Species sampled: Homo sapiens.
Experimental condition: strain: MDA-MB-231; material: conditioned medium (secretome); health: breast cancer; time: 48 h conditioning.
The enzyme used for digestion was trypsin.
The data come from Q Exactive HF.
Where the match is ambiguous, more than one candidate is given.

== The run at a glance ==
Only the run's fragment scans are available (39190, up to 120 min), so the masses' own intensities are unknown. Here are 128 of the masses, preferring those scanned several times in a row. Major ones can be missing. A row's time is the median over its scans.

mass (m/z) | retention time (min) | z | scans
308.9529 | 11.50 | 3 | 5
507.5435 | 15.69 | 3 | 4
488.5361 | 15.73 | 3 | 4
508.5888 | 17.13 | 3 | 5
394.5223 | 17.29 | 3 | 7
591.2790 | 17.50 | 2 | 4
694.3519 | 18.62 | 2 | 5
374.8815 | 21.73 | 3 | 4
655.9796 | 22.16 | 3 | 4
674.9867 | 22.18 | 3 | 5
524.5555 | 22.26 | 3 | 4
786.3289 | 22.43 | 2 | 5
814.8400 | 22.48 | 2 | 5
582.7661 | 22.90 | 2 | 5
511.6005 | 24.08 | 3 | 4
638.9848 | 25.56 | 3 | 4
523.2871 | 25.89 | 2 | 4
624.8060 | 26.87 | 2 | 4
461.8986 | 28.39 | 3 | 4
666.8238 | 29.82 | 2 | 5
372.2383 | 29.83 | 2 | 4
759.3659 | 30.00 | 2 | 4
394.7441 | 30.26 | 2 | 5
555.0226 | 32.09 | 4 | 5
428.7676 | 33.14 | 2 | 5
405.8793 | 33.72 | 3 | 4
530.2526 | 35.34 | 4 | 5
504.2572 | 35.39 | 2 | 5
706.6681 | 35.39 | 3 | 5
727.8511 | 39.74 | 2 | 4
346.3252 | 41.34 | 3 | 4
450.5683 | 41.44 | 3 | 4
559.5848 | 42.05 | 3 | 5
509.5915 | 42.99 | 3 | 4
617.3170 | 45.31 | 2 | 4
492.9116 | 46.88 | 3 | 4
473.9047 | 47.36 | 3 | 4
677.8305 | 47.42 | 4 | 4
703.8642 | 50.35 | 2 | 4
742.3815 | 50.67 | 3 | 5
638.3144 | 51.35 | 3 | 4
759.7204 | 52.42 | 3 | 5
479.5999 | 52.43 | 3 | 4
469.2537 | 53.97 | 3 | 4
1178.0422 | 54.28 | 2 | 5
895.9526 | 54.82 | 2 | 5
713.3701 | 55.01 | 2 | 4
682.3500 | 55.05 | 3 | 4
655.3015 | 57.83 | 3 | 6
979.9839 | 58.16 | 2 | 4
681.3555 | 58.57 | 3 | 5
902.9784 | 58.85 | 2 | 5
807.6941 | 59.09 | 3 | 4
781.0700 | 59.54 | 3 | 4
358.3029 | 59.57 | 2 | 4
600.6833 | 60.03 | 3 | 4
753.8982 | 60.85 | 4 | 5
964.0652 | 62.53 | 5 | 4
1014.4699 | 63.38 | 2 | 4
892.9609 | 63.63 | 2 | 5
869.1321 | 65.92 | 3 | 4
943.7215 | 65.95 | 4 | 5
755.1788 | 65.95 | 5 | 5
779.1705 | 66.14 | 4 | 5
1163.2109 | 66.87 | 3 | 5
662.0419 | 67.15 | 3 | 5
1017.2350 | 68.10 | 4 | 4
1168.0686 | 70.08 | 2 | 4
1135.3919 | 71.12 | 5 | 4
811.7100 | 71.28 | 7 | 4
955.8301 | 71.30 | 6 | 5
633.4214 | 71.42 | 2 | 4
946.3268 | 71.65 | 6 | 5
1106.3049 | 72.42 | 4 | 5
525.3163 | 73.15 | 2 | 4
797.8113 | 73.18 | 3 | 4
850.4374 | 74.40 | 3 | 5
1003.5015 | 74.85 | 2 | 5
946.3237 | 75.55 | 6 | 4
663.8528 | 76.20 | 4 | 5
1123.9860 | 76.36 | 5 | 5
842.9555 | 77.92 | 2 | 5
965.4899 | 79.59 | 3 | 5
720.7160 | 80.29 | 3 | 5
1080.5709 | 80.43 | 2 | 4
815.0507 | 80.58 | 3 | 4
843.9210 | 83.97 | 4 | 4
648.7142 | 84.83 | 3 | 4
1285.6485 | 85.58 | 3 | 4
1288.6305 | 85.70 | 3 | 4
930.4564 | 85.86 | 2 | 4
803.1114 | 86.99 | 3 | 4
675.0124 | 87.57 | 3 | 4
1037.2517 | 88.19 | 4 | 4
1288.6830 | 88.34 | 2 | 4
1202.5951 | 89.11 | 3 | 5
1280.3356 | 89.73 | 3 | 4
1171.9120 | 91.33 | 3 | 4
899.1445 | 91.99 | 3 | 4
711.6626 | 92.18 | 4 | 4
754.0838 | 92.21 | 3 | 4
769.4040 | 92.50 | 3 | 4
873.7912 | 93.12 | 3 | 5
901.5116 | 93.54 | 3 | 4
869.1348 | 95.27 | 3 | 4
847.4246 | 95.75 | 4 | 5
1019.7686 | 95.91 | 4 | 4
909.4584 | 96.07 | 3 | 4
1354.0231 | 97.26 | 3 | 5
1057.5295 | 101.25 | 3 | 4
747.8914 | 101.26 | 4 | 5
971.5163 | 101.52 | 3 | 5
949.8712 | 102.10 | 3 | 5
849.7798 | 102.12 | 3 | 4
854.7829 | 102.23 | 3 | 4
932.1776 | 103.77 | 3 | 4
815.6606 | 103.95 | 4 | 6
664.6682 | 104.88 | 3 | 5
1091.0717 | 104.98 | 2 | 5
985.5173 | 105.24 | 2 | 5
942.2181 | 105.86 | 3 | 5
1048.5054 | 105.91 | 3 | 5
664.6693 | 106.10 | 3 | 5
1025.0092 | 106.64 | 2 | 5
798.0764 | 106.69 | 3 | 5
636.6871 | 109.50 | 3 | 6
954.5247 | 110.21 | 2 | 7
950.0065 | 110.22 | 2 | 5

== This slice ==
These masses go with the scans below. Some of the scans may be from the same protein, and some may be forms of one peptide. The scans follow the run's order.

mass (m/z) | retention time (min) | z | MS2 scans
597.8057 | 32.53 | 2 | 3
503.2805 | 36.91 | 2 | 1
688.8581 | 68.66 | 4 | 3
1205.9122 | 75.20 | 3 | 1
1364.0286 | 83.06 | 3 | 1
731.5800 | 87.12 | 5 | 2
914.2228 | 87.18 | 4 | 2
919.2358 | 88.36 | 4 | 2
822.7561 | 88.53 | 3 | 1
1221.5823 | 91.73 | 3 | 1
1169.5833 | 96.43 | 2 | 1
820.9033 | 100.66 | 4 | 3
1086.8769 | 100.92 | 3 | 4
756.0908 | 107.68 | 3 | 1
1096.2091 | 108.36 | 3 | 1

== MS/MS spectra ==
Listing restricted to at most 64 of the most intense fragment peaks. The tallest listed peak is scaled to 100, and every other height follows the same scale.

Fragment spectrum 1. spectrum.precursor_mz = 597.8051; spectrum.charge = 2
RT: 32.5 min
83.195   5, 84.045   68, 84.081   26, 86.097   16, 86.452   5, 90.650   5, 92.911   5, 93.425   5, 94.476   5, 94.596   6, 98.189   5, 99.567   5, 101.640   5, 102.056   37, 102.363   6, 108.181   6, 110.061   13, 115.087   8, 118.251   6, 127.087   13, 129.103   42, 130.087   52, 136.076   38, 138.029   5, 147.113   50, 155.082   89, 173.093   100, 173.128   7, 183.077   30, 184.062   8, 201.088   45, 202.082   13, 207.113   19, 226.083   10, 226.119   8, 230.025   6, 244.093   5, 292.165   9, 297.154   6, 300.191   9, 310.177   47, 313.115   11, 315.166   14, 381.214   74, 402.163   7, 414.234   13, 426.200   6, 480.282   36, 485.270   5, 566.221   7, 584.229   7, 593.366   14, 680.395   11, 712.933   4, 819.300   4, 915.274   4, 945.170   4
Peptide: EAAENSLVAYK
Conf.: 99%
Protein: 14-3-3 protein epsilon (YWHAE, P62258)
Explained peaks: 84.045 Imm-E-H2O, 84.081 Imm-K-NH3, 86.097 Imm-L/I, 102.056 a1, 129.103 y1-H2O, 130.087 y1-NH3, 136.076 Imm-Y, 147.113 y1, 173.093 a2, 183.077 b2-H2O, 201.088 b2, 202.082 internal-NS, 226.083 internal-EN-H2O, 244.093 internal-EN, 292.165 y2-H2O, 297.154 internal-NSL-H2O, 300.191 internal-SLV, 310.177 y2, 315.166 internal-NSL, 381.214 y3, 402.163 internal-AENS, 414.234 internal-NSLV, 480.282 y4, 584.229 b6-H2O, 593.366 y5, 680.395 y6

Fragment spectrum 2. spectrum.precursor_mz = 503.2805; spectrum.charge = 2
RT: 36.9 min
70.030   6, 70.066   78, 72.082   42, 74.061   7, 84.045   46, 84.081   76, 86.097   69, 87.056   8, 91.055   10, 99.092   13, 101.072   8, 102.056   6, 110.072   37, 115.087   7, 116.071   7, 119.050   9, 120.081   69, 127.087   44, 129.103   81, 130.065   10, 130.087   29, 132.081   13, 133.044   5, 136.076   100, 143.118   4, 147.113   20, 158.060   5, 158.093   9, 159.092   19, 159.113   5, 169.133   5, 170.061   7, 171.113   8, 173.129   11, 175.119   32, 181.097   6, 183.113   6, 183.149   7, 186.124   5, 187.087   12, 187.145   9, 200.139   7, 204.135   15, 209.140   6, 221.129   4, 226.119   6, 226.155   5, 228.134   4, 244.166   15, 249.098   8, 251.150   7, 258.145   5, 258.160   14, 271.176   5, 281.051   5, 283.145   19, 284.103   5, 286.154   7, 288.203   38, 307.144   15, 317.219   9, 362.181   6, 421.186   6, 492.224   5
Peptide: no reliable match

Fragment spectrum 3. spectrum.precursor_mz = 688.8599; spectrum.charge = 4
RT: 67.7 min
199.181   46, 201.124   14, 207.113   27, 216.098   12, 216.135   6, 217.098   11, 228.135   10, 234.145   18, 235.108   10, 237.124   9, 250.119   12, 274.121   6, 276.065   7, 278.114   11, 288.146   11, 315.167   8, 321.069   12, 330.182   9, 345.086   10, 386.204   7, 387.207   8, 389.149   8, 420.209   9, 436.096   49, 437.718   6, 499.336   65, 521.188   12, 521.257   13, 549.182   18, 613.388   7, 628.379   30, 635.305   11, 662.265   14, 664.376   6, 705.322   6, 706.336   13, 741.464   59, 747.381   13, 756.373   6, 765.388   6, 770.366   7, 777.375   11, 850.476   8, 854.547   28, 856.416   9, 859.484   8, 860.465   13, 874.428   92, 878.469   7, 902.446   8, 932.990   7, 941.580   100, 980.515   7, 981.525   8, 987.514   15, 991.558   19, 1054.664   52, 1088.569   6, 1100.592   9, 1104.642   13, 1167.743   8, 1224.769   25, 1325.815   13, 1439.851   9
Peptide: LIC(+57.02)C(+57.02)DILDVLDKH(+57.02)LIPAANTGESK
Conf.: 40%
Next best: LIC(+57.02)C(+57.02)DILDVLDK(+57.02)HLIPAANTGESK (prob. 10%); LIC(+57.02)C(+57.02)DILD(+57.02)VLDKHLIPAANTGESK (prob. 10%); LIC(+57.02)C(+57.02)DILDVLD(+57.02)KHLIPAANTGESK (prob. 10%); another sequence or form (prob. 30%)
Protein: 14-3-3 protein epsilon (YWHAE, P62258), if the peptide is right
Explained peaks (top candidate): 199.181 a2, 216.135 y2-H2O, 234.145 y2, 387.207 b3, 389.149 internal-C(+57.02)DI, 420.209 y4, 436.096 internal-C(+57.02)C(+57.02)D, 437.718 y9 2+, 521.257 y5, 549.182 internal-IC(+57.02)C(+57.02)D, 635.305 y6, 662.265 b5, 706.336 y7, 777.375 y8, 856.416 y9-H2O, 874.428 y9, 932.990 y17 2+, 987.514 y10, 1100.592 y11

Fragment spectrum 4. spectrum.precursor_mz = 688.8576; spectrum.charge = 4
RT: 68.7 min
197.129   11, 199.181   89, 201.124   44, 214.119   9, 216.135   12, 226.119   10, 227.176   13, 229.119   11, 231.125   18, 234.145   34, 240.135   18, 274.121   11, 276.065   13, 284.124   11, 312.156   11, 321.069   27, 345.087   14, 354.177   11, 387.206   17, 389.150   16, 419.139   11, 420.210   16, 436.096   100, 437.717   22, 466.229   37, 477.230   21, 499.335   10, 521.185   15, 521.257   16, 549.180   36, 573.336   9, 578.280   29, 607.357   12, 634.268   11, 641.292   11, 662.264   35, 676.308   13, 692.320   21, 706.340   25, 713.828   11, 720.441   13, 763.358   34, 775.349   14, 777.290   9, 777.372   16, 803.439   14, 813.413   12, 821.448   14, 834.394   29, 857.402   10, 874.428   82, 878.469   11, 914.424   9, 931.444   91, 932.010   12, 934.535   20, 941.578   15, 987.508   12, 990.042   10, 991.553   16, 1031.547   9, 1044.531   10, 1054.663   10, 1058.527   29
Peptide: LIC(+57.02)C(+57.02)DILDVLDKHLIPAANTGE(+57.02)SK
Conf.: 85%
Next best: another sequence or form (prob. 15%)
Protein: 14-3-3 protein epsilon (YWHAE, P62258)
Explained peaks: 199.181 a2, 216.135 y2-H2O, 227.176 b2, 234.145 y2, 240.135 internal-PAA, 354.177 internal-PAAN, 387.206 b3, 389.150 internal-C(+57.02)DI, 420.210 y3, 436.096 internal-C(+57.02)C(+57.02)D, 466.229 y9 2+, 477.230 y4, 549.180 internal-IC(+57.02)C(+57.02)D, 578.280 y5, 634.268 a5, 662.264 b5, 692.320 y6, 763.358 y7, 775.349 b6, 834.394 y8, 914.424 y9-NH3, 931.444 y9, 1044.531 y10

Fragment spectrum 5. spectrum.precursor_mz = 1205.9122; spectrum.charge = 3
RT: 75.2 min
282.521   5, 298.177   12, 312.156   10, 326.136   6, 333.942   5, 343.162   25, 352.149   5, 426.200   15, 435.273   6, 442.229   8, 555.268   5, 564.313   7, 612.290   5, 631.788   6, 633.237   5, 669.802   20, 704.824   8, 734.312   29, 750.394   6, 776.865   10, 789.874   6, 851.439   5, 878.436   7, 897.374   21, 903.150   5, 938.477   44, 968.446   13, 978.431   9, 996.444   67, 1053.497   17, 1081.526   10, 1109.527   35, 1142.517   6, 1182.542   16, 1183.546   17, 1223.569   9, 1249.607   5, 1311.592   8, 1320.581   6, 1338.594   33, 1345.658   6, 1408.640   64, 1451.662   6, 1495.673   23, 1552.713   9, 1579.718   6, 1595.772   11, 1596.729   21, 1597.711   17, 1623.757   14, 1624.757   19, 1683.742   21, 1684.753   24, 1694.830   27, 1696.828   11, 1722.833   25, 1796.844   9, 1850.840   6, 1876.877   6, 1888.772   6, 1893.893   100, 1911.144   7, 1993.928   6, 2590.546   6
Peptide: EGREFDYVINDLTAVPISTSPEEDSTWEFLR
Conf.: 99%
Protein: Spermine synthase (SMS, P52788)
Explained peaks: 298.177 internal-PIS, 343.162 internal-IND, 435.273 y3, 442.229 internal-VIND, 555.268 b9 2+, 564.313 y4, 612.290 b10 2+, 669.802 b11 2+, 704.824 y11 2+, 734.312 b6, 750.394 y5, 776.865 b13 2+, 851.439 y6, 897.374 b7, 938.477 y7, 968.446 a8, 978.431 b8-H2O, 996.444 b8, 1053.497 y8, 1081.526 a9, 1109.527 b9, 1182.542 y9, 1183.546 y9 13C, 1223.569 b10, 1311.592 y10, 1320.581 b11-H2O, 1338.594 b11, 1408.640 y11, 1495.673 y12, 1552.713 b13, 1595.772 a14, 1596.729 y13, 1623.757 b14, 1624.757 b14 13C, 1683.742 y14, 1684.753 y14 13C, 1694.830 a15, 1722.833 b15, 1796.844 y15, 1876.877 y16-NH3, 1893.893 y16

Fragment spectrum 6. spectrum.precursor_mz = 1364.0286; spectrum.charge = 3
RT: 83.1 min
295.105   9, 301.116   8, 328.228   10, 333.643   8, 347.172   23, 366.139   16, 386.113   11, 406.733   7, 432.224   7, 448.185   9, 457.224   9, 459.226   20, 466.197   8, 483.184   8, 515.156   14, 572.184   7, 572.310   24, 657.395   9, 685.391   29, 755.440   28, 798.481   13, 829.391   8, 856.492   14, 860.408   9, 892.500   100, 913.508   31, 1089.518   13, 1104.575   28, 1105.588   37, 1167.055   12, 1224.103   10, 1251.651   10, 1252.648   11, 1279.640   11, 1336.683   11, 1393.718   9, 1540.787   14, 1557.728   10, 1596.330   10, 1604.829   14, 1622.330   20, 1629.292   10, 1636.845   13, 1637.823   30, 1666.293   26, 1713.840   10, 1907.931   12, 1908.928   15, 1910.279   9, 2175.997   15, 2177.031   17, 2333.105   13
Peptide: QAFQGDSIPVFDLLILGVGPDGHTC(+57.02)SLFPDHPLLQER at M+1
Conf.: 60%
Next best: another sequence or form (prob. 40%)
Protein: 6-phosphogluconolactonase (PGLS, O95336), if the peptide is right
Explained peaks: 301.116 internal-QGD, 347.172 b3, 432.224 y3, 448.185 internal-FQGD, 457.224 b4-H2O, 459.226 internal-PVFD, 572.310 internal-PVFDL, 685.391 internal-PVFDLL, 755.440 y6, 829.391 b8-H2O, 892.500 y7, 1104.575 y9, 1105.588 y9 13C, 1251.651 y10, 1252.648 y10 13C, 1279.640 y23 2+, 2175.997 y19

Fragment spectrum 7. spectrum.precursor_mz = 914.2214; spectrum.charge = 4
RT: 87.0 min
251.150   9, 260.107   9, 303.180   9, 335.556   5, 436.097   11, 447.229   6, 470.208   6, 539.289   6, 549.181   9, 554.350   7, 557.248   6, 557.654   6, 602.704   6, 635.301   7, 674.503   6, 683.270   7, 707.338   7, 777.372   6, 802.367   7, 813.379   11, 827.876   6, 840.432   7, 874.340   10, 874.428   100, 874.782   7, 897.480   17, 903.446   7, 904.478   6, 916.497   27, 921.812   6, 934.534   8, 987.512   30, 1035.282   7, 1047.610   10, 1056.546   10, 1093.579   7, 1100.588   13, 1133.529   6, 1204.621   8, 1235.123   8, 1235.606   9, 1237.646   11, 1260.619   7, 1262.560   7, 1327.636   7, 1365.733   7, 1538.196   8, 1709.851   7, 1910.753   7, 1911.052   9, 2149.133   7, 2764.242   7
Peptide: QMVETELKLIC(+57.02)C(+57.02)DILDVLDKHLIPAANTGESK
Conf.: 90%
Protein: 14-3-3 protein epsilon (YWHAE, P62258)
Explained peaks: 251.150 internal-HL, 260.107 b2, 436.097 internal-C(+57.02)C(+57.02)D, 470.208 b4-H2O, 549.181 internal-IC(+57.02)C(+57.02)D, 635.301 y6, 777.372 y8, 802.367 b13-NH3 2+, 813.379 b7-H2O, 874.428 y9, 904.478 y17 2+, 987.512 y10, 1100.588 y11, 1235.123 y22 2+, 1237.646 y12, 1365.733 y13, 2149.133 y20

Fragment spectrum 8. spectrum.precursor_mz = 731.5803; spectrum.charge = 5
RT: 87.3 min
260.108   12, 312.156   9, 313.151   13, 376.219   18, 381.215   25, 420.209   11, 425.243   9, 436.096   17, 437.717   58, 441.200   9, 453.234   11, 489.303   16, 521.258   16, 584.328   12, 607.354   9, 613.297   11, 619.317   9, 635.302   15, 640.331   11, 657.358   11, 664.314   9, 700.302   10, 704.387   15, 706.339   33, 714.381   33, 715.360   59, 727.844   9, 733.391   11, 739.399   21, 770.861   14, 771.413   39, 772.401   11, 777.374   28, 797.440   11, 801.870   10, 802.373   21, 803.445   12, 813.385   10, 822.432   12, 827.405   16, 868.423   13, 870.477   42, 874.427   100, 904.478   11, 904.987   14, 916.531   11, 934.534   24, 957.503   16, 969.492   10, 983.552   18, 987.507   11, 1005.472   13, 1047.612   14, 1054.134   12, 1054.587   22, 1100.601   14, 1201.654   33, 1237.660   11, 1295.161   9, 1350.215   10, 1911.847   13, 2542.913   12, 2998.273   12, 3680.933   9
Same neutral mass as scan 7, at another charge and at about the same time. Shared peaks include scan 7's b2, y6, y8, y9, y10, y11, y12 and y17 2+.
Peptide: QMVETELKLIC(+57.02)C(+57.02)DILDVLDKHLIPAANTGESK
Conf.: 90%
Protein: 14-3-3 protein epsilon (YWHAE, P62258)
Explained peaks: 260.108 b2, 420.209 y4, 436.096 internal-C(+57.02)C(+57.02)D, 437.717 y9 2+, 521.258 y5, 584.328 b10-H2O 2+, 635.302 y6, 700.302 b6-H2O, 706.339 y7, 777.374 y8, 797.440 y15 2+, 801.870 b13-H2O 2+, 802.373 b13-NH3 2+, 813.385 b7-H2O, 874.427 y9, 904.478 y17 2+, 904.987 y17 2+ 13C, 969.492 y10-H2O, 987.507 y10, 1100.601 y11, 1237.660 y12

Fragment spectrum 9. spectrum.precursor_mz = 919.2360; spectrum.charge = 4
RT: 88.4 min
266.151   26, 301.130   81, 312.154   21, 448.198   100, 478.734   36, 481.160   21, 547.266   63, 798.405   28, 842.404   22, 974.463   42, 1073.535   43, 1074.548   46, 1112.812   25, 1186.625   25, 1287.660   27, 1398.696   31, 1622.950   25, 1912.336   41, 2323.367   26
Peptide: YHFVPGTTAVLTQTVKPLTLELVEETVQAMEVE at M+1
Conf.: 55%
Next best: another sequence or form (prob. 45%)
Protein: Proteasome subunit beta type-10 (PSMB10, P40306), if the peptide is right
Explained peaks: 301.130 b2, 448.198 b3, 478.734 b9-H2O 2+, 547.266 b4, 974.463 b9, 1073.535 b10, 1074.548 b10 13C, 1186.625 b11, 1287.660 b12, 1398.696 b13-NH3

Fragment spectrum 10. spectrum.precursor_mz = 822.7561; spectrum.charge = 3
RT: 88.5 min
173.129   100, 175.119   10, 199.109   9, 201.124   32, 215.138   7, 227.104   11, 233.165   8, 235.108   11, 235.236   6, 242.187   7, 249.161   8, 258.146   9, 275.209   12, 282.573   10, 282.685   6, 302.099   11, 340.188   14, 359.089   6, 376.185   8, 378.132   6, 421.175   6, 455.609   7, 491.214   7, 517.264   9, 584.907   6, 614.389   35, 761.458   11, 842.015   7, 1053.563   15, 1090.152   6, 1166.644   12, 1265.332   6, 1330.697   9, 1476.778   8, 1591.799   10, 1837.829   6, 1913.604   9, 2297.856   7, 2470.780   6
Peptide: SILADDFLDFYLEYFPELKK
Conf.: 90%
Protein: Aminopeptidase B (RNPEP, Q9H4A4)
Explained peaks: 173.129 a2, 199.109 internal-PE-CO, 201.124 b2, 227.104 internal-PE, 242.187 internal-LK, 275.209 y2, 302.099 internal-ADD, 340.188 internal-PEL, 376.185 internal-DFL, 378.132 internal-DDF, 491.214 internal-DDFL, 614.389 y5, 761.458 y6, 1053.563 y8, 1166.644 y9, 1476.778 y11, 1591.799 y12

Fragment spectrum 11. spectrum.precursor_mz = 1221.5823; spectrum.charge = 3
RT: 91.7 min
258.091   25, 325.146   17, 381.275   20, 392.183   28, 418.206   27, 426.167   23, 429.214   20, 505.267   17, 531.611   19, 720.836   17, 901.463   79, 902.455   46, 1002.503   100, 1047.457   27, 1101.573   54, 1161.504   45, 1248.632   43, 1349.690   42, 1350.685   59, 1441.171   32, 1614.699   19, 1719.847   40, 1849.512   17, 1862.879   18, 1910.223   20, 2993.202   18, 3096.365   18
Peptide: YDLLFMPPSFPFGGMENPC(+57.02)LTFVTPC(+57.02)LLAGDR
Conf.: 90%
Protein: Aminopeptidase B (RNPEP, Q9H4A4)
Explained peaks: 258.091 internal-PC(+57.02), 392.183 b3, 418.206 y4, 429.214 internal-PPSF, 505.267 b4, 901.463 y8, 1002.503 y9, 1101.573 y10, 1248.632 y11, 1349.690 y12, 1350.685 y12 13C, 1719.847 y15

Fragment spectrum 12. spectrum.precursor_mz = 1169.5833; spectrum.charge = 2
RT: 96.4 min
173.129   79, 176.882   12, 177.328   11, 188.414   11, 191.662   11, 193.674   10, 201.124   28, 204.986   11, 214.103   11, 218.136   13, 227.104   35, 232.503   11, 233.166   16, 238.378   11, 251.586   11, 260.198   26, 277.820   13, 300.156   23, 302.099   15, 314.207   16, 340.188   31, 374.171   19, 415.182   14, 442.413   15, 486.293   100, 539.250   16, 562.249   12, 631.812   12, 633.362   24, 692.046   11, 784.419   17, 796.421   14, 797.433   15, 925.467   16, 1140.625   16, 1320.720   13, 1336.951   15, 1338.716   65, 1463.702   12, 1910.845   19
Relative to scan 10, this peptide measures about 128.09 Da lighter. Recurring here: scan 10's b2. Shifted by that mass: scan 10's y5 to 486.293 (y4 here), y6 to 633.362 (y5 here), y8 to 925.467 (y7 here), y12 to 1463.702 (y11 here).
Peptide: SILADDFLDFYLEYFPELK
Conf.: 90%
Protein: Aminopeptidase B (RNPEP, Q9H4A4)
Explained peaks: 173.129 a2, 201.124 b2, 260.198 y2, 300.156 internal-LAD, 302.099 internal-ADD, 314.207 b3, 340.188 internal-PEL, 374.171 internal-FPE, 415.182 internal-LADD, 486.293 y4, 539.250 internal-LDFY, 633.362 y5, 796.421 y6, 925.467 y7, 1463.702 y11

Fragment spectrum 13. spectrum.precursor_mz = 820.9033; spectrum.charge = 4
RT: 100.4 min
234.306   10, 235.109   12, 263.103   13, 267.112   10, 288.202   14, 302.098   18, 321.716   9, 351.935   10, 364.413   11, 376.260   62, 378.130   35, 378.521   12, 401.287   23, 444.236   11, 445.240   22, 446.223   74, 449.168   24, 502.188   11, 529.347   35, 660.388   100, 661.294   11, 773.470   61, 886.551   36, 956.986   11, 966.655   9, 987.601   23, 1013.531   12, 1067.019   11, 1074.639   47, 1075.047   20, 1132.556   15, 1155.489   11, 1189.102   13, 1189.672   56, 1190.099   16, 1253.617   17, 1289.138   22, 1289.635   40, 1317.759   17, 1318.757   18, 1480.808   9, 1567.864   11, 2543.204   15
Peptide: AAFDDAIAELDTLSEESYKDSTLIMQLLR, carrying a sodium ion in place of a proton (+21.982 Da) at an undetermined site
Conf.: 90%
Protein: 14-3-3 protein epsilon (YWHAE, P62258)
Explained peaks: 235.109 internal-FD-CO, 263.103 internal-FD, 288.202 y2, 302.098 internal-DDA, 378.130 internal-FDD, 401.287 y3, 449.168 internal-AFDD, 502.188 b5-H2O, 529.347 y4, 660.388 y5, 773.470 y6, 886.551 y7, 956.986 y16 2+, 987.601 y8, 1013.531 y17 2+, 1074.639 y9, 1132.556 y19 2+, 1189.102 y20 2+, 1189.672 y10, 1253.617 y21 2+, 1289.138 y22 2+, 1289.635 y22 2+ 13C, 1317.759 y11, 1318.757 y11 13C, 1480.808 y12, 1567.864 y13

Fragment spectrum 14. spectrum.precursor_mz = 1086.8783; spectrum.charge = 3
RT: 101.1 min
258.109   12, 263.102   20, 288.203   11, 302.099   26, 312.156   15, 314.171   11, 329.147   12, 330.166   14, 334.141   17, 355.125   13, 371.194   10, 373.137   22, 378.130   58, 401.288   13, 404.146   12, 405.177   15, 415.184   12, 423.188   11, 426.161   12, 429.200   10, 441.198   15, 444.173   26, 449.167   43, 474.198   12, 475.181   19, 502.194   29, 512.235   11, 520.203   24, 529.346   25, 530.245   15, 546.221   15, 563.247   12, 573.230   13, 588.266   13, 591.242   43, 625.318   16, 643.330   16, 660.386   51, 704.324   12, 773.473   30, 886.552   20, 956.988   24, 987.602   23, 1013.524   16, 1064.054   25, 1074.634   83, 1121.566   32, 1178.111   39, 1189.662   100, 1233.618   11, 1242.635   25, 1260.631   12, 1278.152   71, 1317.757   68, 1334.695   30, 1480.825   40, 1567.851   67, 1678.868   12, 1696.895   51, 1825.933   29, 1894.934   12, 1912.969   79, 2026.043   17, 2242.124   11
Compared with scan 13, the neutral mass is about 21.97 Da lighter. The peaks in common include that scan's y8, y9, y10, y11, y12, y13, y16 2+ and y17 2+. Shifted by that mass, divided by the ion's charge: that scan's y19 2+ to 1121.566, y20 2+ to 1178.111, y21 2+ to 1242.635, y22 2+ to 1278.152.
Peptide: AAFDDAIAELDTLSEESYKDSTLIMQLLR
Conf.: 99%
Protein: 14-3-3 protein epsilon (YWHAE, P62258)
Explained peaks: 263.102 internal-FD, 288.203 y2, 302.099 internal-DDA, 312.156 internal-LDT-H2O, 314.171 internal-IAE, 330.166 internal-LDT, 334.141 internal-AFD, 371.194 internal-DAIA, 378.130 internal-FDD, 401.288 y3, 405.177 b4, 415.184 internal-DDAI, 429.200 internal-AELD, 449.167 internal-AFDD, 502.194 b5-H2O, 520.203 b5, 529.346 y4, 563.247 a6, 573.230 b6-H2O, 591.242 b6, 660.386 y5, 704.324 b7, 773.473 y6, 886.552 y7, 956.988 y16 2+, 987.602 y8, 1013.524 y17 2+, 1064.054 y18 2+, 1074.634 y9, 1121.566 y19 2+, 1178.111 y20 2+, 1189.662 y10, 1233.618 y21-H2O 2+, 1242.635 y21 2+, 1278.152 y22 2+, 1317.757 y11, 1334.695 y23 2+, 1480.825 y12, 1567.851 y13, 1696.895 y14, 1825.933 y15, 1912.969 y16, 2026.043 y17, 2242.124 y19

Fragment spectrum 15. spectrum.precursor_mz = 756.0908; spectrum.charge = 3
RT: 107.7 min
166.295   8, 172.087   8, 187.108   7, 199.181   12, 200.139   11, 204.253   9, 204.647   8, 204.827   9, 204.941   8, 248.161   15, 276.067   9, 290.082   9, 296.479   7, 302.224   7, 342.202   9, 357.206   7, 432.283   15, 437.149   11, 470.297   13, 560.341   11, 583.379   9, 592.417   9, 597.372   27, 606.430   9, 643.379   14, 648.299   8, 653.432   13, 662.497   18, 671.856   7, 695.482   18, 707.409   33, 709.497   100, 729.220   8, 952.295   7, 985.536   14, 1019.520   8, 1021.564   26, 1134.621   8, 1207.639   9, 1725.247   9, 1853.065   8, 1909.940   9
Peptide: ILKDILC(+57.02)EFLSNIFQALTK
Conf.: 90%
Protein: Protein SAAL1 (SAAL1, Q96ER3)
Explained peaks: 199.181 a2, 248.161 y2, 342.202 internal-DIL, 432.283 y4, 437.149 internal-C(+57.02)EF, 470.297 b4, 560.341 y5, 583.379 b5, 707.409 y6, 985.536 b8, 1021.564 y9

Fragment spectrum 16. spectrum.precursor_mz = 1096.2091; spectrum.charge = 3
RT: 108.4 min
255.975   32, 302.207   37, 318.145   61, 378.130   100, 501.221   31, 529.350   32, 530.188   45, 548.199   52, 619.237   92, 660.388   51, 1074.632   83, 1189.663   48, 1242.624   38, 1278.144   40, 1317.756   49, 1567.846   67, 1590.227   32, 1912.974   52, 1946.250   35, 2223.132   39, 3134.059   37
Peptide: (+27.99)-AAFDDAIAELDTLSEESYKDSTLIMQLLR
Conf.: 35%
Next best: another sequence or form (prob. 65%)
Protein: 14-3-3 protein epsilon (YWHAE, P62258), if the peptide is right
Explained peaks: 318.145 b3, 378.130 internal-FDD, 529.350 y4, 530.188 b5-H2O, 548.199 b5, 619.237 b6, 660.388 y5, 1074.632 y9, 1189.663 y10, 1242.624 y21 2+, 1278.144 y22 2+, 1317.756 y11, 1567.846 y13, 1912.974 y16

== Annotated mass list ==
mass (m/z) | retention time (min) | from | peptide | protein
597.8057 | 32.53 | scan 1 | EAAENSLVAYK | YWHAE
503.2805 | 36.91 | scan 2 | no label | -
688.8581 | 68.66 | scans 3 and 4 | LIC(+57.02)C(+57.02)DILDVLDKHLIPAANTGE(+57.02)SK | YWHAE
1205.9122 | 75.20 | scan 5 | EGREFDYVINDLTAVPISTSPEEDSTWEFLR | SMS
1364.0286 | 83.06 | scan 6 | QAFQGDSIPVFDLLILGVGPDGHTC(+57.02)SLFPDHPLLQER at M+1 (uncertain) | PGLS, if the peptide is right
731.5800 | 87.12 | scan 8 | QMVETELKLIC(+57.02)C(+57.02)DILDVLDKHLIPAANTGESK | YWHAE
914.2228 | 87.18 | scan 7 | QMVETELKLIC(+57.02)C(+57.02)DILDVLDKHLIPAANTGESK | YWHAE
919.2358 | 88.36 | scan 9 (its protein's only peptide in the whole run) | YHFVPGTTAVLTQTVKPLTLELVEETVQAMEVE at M+1 (uncertain) | PSMB10, if the peptide is right (rests on one peptide)
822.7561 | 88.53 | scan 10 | SILADDFLDFYLEYFPELKK | RNPEP
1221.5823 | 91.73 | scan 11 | YDLLFMPPSFPFGGMENPC(+57.02)LTFVTPC(+57.02)LLAGDR | RNPEP
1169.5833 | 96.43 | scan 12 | SILADDFLDFYLEYFPELK | RNPEP
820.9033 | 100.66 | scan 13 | AAFDDAIAELDTLSEESYKDSTLIMQLLR with a sodium ion in place of a proton (+21.982 Da) (unlocalised) | YWHAE
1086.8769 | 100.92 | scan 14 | AAFDDAIAELDTLSEESYKDSTLIMQLLR | YWHAE
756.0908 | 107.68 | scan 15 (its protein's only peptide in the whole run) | ILKDILC(+57.02)EFLSNIFQALTK | SAAL1 (rests on one peptide)
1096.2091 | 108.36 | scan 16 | (+27.99)-AAFDDAIAELDTLSEESYKDSTLIMQLLR (only a guess) | YWHAE, if the peptide is right

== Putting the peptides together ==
- Scans 1, 4, 7, 8, 13 and 14: 4 peptides of 14-3-3 protein epsilon (YWHAE, P62258). These scans cover residues 87-118, 143-153 and 197-225 of its 255 residues. Scans 3 and 16 may belong here too.
- Scans 10, 11 and 12: 3 peptides of Aminopeptidase B (RNPEP, Q9H4A4). These scans cover residues 286-317 and 449-468 of its 650 residues.